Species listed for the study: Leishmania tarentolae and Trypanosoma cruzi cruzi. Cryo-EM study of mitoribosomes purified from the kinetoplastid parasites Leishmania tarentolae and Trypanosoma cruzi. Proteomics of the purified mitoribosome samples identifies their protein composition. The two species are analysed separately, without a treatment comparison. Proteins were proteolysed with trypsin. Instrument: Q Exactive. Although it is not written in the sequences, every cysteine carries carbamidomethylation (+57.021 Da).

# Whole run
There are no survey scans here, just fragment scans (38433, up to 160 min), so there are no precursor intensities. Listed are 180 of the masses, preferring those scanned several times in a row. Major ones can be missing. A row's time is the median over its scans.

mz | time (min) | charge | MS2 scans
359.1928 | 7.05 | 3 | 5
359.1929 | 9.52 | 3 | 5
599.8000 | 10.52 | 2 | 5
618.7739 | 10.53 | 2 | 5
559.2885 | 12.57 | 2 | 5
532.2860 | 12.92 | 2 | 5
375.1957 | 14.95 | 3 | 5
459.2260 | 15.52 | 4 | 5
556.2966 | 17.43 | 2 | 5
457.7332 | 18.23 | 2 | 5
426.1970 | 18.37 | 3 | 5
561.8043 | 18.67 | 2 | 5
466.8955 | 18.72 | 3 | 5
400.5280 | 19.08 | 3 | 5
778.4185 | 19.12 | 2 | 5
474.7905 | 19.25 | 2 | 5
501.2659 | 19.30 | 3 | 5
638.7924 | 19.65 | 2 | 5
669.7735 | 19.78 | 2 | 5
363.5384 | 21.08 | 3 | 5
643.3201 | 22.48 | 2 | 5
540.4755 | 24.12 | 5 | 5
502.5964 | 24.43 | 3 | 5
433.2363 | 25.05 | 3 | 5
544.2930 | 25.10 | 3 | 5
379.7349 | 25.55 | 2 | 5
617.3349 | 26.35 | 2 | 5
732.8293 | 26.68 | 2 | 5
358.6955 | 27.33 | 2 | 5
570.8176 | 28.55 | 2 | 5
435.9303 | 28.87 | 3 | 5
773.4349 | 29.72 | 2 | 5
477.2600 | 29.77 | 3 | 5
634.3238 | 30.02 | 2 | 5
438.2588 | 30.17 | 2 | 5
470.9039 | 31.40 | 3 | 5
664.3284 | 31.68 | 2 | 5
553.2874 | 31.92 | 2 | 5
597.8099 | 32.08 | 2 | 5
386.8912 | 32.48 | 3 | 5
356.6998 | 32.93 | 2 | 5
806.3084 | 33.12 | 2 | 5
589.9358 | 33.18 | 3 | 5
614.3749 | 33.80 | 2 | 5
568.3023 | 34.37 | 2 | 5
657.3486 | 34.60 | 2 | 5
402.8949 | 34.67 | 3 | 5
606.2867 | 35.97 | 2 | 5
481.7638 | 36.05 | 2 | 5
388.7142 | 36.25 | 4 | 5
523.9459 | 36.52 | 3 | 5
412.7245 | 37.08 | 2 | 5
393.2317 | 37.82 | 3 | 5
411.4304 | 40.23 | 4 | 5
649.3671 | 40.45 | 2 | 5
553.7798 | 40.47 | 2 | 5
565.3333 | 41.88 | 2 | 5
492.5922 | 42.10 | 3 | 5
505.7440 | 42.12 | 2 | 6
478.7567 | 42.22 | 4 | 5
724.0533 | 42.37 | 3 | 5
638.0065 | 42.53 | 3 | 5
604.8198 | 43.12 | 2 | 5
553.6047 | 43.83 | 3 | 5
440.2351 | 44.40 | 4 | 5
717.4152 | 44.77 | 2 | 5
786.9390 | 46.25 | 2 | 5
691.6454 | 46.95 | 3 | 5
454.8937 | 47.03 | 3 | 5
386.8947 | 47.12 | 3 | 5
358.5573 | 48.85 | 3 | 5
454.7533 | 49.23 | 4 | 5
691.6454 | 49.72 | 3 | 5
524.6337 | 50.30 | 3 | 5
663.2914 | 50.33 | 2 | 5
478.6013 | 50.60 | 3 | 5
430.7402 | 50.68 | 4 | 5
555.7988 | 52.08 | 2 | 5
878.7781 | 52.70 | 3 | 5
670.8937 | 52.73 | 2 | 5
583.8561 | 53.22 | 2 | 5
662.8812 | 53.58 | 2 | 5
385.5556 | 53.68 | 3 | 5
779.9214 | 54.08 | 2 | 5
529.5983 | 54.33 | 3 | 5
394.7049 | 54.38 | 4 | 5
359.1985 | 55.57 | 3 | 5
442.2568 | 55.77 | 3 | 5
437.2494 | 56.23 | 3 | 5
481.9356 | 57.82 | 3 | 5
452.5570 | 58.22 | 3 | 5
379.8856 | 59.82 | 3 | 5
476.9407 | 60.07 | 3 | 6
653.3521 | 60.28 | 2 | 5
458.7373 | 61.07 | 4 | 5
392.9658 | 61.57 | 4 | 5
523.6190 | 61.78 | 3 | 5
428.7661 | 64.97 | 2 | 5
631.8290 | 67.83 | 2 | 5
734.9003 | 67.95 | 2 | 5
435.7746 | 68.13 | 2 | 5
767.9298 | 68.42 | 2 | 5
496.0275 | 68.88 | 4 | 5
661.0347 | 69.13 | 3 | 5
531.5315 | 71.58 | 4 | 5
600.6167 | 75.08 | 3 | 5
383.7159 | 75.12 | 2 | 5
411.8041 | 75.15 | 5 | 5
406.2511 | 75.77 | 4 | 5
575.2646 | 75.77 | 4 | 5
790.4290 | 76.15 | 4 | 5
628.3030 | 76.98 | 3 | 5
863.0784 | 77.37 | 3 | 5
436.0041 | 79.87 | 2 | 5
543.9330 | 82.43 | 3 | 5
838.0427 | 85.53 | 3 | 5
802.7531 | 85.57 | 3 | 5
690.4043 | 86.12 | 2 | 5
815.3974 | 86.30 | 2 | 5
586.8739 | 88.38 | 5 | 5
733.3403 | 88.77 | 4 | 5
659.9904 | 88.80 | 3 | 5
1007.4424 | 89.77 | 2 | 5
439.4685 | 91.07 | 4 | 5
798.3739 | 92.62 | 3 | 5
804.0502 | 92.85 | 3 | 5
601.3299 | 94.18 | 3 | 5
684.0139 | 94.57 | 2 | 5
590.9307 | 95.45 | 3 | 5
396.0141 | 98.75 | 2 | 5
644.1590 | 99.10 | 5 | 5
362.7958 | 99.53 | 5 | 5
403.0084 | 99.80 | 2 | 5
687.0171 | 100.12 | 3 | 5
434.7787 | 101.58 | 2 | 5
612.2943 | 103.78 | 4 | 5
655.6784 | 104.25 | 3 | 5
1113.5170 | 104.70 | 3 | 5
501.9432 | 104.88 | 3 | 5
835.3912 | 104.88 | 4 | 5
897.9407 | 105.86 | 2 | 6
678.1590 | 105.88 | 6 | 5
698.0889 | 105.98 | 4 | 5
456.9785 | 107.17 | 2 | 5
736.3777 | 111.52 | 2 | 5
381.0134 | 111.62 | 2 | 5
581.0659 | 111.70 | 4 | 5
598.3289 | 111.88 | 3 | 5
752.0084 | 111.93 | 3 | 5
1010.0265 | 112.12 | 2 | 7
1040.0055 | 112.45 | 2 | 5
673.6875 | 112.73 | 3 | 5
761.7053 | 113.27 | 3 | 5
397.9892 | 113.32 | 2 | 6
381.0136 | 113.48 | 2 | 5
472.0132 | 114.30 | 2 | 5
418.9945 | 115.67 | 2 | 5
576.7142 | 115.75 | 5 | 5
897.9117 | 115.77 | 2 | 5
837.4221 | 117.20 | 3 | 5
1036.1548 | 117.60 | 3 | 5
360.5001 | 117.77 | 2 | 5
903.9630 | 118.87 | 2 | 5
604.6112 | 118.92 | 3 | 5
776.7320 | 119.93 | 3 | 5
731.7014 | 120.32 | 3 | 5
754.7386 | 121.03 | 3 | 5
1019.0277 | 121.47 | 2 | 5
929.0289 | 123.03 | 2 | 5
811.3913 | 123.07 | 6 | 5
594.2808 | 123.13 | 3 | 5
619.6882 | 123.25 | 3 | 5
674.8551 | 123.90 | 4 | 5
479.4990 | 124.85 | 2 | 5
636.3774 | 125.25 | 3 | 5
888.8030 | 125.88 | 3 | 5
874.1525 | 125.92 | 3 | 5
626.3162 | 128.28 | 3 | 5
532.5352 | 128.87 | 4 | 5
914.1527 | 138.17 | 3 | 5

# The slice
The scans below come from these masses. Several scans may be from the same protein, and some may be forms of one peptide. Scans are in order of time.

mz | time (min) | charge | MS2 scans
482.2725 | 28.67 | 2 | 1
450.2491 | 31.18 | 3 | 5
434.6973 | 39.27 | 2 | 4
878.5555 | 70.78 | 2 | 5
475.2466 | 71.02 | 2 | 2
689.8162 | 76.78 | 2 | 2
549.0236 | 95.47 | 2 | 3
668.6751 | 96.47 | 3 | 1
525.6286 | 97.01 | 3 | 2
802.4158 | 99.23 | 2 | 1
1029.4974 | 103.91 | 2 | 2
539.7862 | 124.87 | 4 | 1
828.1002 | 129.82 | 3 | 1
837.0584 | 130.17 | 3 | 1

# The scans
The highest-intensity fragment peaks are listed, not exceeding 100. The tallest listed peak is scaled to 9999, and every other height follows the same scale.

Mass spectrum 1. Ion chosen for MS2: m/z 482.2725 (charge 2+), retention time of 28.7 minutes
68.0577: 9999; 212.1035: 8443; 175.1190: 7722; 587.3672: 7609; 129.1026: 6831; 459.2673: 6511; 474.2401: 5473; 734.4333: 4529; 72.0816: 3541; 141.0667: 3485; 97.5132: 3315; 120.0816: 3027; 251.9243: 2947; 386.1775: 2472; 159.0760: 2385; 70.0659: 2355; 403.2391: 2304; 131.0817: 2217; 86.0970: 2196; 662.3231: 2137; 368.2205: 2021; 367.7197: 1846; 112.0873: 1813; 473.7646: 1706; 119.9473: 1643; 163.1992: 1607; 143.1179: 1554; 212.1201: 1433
Labelled peaks: 212.1035 [b3-H2O] | 175.1190 [y1] | 587.3672 [y5] | 459.2673 [y4] | 734.4333 [y6] | 72.0816 [imm(V)] | 141.0667 [b2-H2O] | 120.0816 [imm(F)] | 159.0760 [b2] | 403.2391 [y7(2+)] | 131.0817 [a2] | 367.7197 [y6(2+)] | 112.0873 [imm(R-NH3)] | 473.7646 [parent-NH3(2+)]
Peptide: GTAFKNVAR
Probability correct: 95%

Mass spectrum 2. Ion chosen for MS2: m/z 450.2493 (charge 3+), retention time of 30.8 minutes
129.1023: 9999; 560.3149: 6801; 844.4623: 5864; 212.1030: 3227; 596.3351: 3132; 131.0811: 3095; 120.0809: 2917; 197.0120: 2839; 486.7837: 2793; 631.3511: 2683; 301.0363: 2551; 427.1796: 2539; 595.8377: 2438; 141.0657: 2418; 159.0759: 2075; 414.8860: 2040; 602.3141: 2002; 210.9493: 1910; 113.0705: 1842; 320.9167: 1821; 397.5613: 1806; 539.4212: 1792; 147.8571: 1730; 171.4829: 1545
Relative to scan 1, this peptide measures about 385.20 Da heavier. Recurring here: that scan's b2. Moved by the same mass, divided by the ion's charge: that scan's y1 to 560.3149 (y4 here), y4 to 844.4623 (y7 here), y7(2+) to 595.8377 (y10(2+) here).
Labelled peaks: 129.1023 [y1-H2O] | 560.3149 [y4] | 844.4623 [y7] | 212.1030 [b3-H2O] | 596.3351 [y10(2+) 13C] | 131.0811 [a2] | 120.0809 [imm(F)] | 486.7837 [y8(2+)] | 631.3511 [y5] | 595.8377 [y10(2+)] | 141.0657 [b2-H2O] | 159.0759 [b2] | 397.5613 [y10(3+)]
Peptide: GTAFKNVARQEK
Probability correct: 90%

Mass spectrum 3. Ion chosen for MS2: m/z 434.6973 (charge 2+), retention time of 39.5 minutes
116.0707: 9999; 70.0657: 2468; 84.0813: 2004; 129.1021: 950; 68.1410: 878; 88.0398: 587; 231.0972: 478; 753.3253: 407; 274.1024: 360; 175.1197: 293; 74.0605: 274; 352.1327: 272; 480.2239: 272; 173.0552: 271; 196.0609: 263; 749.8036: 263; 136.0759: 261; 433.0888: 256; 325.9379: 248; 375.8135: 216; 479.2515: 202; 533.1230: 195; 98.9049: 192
Labelled peaks: 116.0707 [y1] | 70.0657 [imm(P)] | 84.0813 [imm(K-NH3)] | 88.0398 [imm(D)] | 231.0972 [y2] | 753.3253 [b7] | 274.1024 [int TGD] | 74.0605 [imm(T)] | 352.1327 [int MGY] | 480.2239 [b4] | 173.0552 [int GD] | 136.0759 [imm(Y)]
Peptide: KMGYTGDP
Probability correct: 90%

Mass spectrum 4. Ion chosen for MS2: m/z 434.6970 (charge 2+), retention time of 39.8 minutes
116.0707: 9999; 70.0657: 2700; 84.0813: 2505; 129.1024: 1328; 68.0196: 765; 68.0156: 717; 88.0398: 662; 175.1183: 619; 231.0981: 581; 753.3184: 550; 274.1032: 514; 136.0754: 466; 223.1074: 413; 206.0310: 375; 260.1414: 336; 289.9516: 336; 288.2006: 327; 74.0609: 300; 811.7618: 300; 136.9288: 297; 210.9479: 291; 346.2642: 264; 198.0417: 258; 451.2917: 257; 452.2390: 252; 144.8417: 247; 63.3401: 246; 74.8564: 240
Same precursor as scan 3 and at about the same time. The peaks in common include that scan's b7, y1 and y2.
Labelled peaks: 116.0707 [y1] | 70.0657 [imm(P)] | 84.0813 [imm(K-NH3)] | 88.0398 [imm(D)] | 231.0981 [y2] | 753.3184 [b7] | 274.1032 [int TGD] | 136.0754 [imm(Y)] | 260.1414 [b2] | 74.0609 [imm(T)]
Peptide: KMGYTGDP
Probability correct: 90%

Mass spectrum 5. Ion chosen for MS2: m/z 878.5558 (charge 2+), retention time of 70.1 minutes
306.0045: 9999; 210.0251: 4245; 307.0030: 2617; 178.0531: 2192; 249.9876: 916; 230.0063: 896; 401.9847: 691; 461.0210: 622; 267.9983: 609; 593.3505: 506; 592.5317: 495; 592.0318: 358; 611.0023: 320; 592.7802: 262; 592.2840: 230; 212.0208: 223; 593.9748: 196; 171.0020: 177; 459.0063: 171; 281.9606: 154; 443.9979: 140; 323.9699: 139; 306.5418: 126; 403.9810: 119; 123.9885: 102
Labelled peaks: nothing assigned
Peptide: not identified

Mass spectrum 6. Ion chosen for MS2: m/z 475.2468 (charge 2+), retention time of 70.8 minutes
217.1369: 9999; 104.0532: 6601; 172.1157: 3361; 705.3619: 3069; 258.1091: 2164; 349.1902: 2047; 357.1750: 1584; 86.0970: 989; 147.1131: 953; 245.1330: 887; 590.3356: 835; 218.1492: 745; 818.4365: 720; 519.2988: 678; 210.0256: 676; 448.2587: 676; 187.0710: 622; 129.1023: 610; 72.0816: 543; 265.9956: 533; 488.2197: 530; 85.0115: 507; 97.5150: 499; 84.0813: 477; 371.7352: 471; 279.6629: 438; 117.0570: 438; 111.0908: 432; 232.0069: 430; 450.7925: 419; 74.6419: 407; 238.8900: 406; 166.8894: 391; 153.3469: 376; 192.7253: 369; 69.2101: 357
Labelled peaks: 217.1369 [a2] | 104.0532 [imm(M)] | 705.3619 [y7] | 258.1091 [int DAA] | 349.1902 [y3] | 357.1750 [int DAAV] | 86.0970 [imm(L/I)] | 147.1131 [y1] | 245.1330 [b2] | 590.3356 [y6] | 218.1492 [y2] | 818.4365 [y8] | 519.2988 [y5] | 448.2587 [y4] | 187.0710 [int DA] | 129.1023 [y1-H2O] | 72.0816 [imm(V)] | 84.0813 [imm(K-NH3)]
Peptide: MLDAAVMAK
Probability correct: 99%

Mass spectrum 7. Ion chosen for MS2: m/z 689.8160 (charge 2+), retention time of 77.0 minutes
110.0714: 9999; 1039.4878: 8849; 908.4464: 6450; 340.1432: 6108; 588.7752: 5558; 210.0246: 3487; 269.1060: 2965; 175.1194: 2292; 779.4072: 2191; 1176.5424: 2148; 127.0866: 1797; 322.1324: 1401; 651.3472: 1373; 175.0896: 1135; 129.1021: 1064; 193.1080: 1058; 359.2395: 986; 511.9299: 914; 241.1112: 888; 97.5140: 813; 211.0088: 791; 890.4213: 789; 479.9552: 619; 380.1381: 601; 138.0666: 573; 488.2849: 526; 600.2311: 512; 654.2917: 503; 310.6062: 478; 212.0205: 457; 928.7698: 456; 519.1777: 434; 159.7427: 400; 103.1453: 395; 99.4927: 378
Labelled peaks: 110.0714 [imm(H)] | 1039.4878 [y8] | 908.4464 [y7] | 340.1432 [b3] | 588.7752 [y9(2+)] | 269.1060 [int MH] | 175.1194 [y1] | 779.4072 [y6] | 1176.5424 [y9] | 322.1324 [b3-H2O] | 651.3472 [y5] | 175.0896 [a2] | 359.2395 [y3] | 241.1112 [int MH-CO] | 890.4213 [y7-H2O] | 488.2849 [y4] | 600.2311 [b5] | 654.2917 [y10(2+)]
Peptide: AMHMEQYEALR
Probability correct: 99%

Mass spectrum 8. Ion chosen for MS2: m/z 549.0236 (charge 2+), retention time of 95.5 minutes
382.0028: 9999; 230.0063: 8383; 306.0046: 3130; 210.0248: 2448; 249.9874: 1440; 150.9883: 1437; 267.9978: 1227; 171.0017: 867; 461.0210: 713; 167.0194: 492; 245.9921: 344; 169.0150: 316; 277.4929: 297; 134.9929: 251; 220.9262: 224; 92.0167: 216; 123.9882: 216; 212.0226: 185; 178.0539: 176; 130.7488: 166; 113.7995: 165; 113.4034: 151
Labelled peaks: nothing assigned
Peptide: unknown

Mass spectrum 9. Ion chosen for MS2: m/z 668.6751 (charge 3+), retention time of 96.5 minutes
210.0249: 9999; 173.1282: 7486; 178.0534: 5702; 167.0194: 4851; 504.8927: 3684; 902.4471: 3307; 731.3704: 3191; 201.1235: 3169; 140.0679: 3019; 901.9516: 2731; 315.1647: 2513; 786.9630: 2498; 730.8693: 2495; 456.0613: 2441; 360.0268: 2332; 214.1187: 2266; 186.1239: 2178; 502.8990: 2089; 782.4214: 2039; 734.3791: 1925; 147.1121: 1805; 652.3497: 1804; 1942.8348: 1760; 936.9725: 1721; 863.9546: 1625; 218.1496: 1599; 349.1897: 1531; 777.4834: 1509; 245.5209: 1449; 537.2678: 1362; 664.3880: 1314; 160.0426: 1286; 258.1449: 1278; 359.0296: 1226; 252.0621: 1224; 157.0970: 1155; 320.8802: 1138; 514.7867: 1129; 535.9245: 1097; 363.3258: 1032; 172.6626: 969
Labelled peaks: 173.1282 [a2] | 902.4471 [y17(2+) 13C] | 731.3704 [y14(2+) 13C] | 201.1235 [b2] | 901.9516 [y17(2+)] | 315.1647 [b3] | 730.8693 [y14(2+)] | 147.1121 [y1] | 218.1496 [y2] | 349.1897 [y3]
Peptide: TVNVEPGSNRMLDAAVMAK via the M+1 peak
Probability correct: 90%

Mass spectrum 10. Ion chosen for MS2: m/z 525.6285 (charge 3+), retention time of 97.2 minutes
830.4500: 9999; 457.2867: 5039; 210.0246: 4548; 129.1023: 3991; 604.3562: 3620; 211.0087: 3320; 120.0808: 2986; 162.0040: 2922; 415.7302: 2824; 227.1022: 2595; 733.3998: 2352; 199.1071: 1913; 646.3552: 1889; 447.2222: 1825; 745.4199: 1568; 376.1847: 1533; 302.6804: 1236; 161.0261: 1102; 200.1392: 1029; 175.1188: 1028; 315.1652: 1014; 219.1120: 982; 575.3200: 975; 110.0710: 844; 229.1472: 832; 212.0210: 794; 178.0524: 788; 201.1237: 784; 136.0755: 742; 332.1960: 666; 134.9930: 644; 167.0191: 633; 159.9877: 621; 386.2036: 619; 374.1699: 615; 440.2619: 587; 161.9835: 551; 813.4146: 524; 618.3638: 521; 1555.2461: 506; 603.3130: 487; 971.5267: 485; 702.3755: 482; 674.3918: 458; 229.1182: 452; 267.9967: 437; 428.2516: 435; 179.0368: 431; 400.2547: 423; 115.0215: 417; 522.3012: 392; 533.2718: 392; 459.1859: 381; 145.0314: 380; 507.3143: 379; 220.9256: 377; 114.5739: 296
Labelled peaks: 830.4500 [y7] | 457.2867 [y4] | 604.3562 [y5] | 120.0808 [imm(F)] | 415.7302 [y7(2+)] | 227.1022 [int PE] | 733.3998 [y6] | 199.1071 [int PE-CO] | 646.3552 [b6] | 447.2222 [int DIFA] | 745.4199 [b7] | 376.1847 [int DIF] | 302.6804 [y5(2+)] | 200.1392 [b2] | 175.1188 [y1] | 315.1652 [b3] | 219.1120 [int FA] | 575.3200 [b5] | 229.1472 [y4(2+)] | 201.1237 [int DI-CO] | 332.1960 [int IFA] | 374.1699 [int PEF] | 440.2619 [y4-NH3] | 813.4146 [y7-NH3] | 618.3638 [a6] | 971.5267 [b9] | 229.1182 [int DI] | 428.2516 [b4] | 400.2547 [a4]
Peptide: AKDIFAVPEFPGKR
Probability correct: 98%

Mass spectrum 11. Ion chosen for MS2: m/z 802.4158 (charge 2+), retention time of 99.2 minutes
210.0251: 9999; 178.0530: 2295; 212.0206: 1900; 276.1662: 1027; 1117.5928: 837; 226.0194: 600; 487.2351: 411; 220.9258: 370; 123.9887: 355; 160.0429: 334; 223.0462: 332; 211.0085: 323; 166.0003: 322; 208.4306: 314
Labelled peaks: 276.1662 [y2] | 1117.5928 [y9] | 487.2351 [b4]
Peptide: SWGRPEYPLIETR
Probability correct: 60%

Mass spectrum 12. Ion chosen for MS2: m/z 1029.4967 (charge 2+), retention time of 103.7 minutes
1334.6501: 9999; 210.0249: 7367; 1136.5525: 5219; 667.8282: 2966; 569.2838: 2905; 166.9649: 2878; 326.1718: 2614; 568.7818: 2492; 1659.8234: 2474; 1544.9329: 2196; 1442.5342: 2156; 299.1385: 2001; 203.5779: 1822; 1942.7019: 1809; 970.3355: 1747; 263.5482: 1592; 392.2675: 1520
Labelled peaks: 1334.6501 [y11] | 1136.5525 [y9] | 667.8282 [y11(2+)] | 569.2838 [y9(2+) 13C] | 326.1718 [int PVE] | 568.7818 [y9(2+)] | 1659.8234 [y14] | 299.1385 [a2]
Peptide: YYAPVEPTPQQACTLYR via the M+1 peak
Probability correct: 60%

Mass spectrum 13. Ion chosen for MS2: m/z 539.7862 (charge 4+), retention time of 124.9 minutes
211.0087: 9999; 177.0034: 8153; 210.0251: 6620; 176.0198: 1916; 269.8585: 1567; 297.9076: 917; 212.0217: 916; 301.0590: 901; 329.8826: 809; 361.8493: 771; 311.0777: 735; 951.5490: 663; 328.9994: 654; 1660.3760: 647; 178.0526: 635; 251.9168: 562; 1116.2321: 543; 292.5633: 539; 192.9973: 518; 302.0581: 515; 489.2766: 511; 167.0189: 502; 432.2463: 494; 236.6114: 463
Labelled peaks: nothing assigned
Peptide: not identified

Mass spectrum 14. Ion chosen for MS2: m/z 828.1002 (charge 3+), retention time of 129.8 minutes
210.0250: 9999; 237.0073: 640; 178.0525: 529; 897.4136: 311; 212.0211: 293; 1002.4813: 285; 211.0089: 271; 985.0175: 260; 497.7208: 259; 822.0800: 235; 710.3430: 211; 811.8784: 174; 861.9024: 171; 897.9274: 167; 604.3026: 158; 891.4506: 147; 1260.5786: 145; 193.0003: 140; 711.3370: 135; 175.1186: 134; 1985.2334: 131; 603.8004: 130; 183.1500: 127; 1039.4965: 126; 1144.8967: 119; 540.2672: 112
Labelled peaks: nothing assigned
Peptide: unassigned

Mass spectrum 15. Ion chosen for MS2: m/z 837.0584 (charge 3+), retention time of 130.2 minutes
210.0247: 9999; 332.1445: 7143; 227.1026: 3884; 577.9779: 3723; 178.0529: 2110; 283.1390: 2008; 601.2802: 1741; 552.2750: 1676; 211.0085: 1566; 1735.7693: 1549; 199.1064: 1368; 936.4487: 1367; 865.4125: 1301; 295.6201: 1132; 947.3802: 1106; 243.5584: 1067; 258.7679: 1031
Labelled peaks: nothing assigned
Peptide: unidentified

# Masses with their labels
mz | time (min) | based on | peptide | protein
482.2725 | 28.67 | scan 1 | GTAFKNVAR | Uncharacterized protein (A0A7J6YIU3)
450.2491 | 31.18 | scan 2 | GTAFKNVARQEK | Uncharacterized protein (A0A7J6YIU3)
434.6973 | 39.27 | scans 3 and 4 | KMGYTGDP | Uncharacterized protein (A0A7J6YIU3)
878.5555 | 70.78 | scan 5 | not assigned | -
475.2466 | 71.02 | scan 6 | MLDAAVMAK | Putative ribosomal protein L11 (A0A2V2WJ31)
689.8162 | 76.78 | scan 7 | AMHMEQYEALR | Putative ribosomal protein L11 (A0A2V2WJ31)
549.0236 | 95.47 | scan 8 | not assigned | -
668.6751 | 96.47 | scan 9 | TVNVEPGSNRMLDAAVMAK via the M+1 peak | Putative ribosomal protein L11 (A0A2V2WJ31)
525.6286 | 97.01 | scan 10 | AKDIFAVPEFPGKR | Putative ribosomal protein L11 (A0A2V2WJ31)
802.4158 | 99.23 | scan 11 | SWGRPEYPLIETR (uncertain) | Putative ribosomal protein L11 (A0A2V2WJ31), if the peptide is right
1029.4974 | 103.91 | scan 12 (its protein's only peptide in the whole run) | YYAPVEPTPQQACTLYR via the M+1 peak (uncertain) | Uncharacterized protein (A0A2V2V7F0), if the peptide is right (rests on one peptide)
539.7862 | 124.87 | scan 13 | not assigned | -
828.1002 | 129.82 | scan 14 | not assigned | -
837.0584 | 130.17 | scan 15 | not assigned | -

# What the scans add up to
- Scans 1, 2, 3 and 4: 3 peptides of Uncharacterized protein (ECC02_000126, A0A7J6YIU3, Trypanosoma cruzi). These scans cover residues 366-377 and 389-396 of its 396 residues.
- Scans 6, 7, 9 and 10: 4 peptides of Putative ribosomal protein L11 (C3747_136g83, A0A2V2WJ31, Trypanosoma cruzi). These scans cover residues 16-48 and 219-229 of its 341 residues. Scan 11 may belong here too.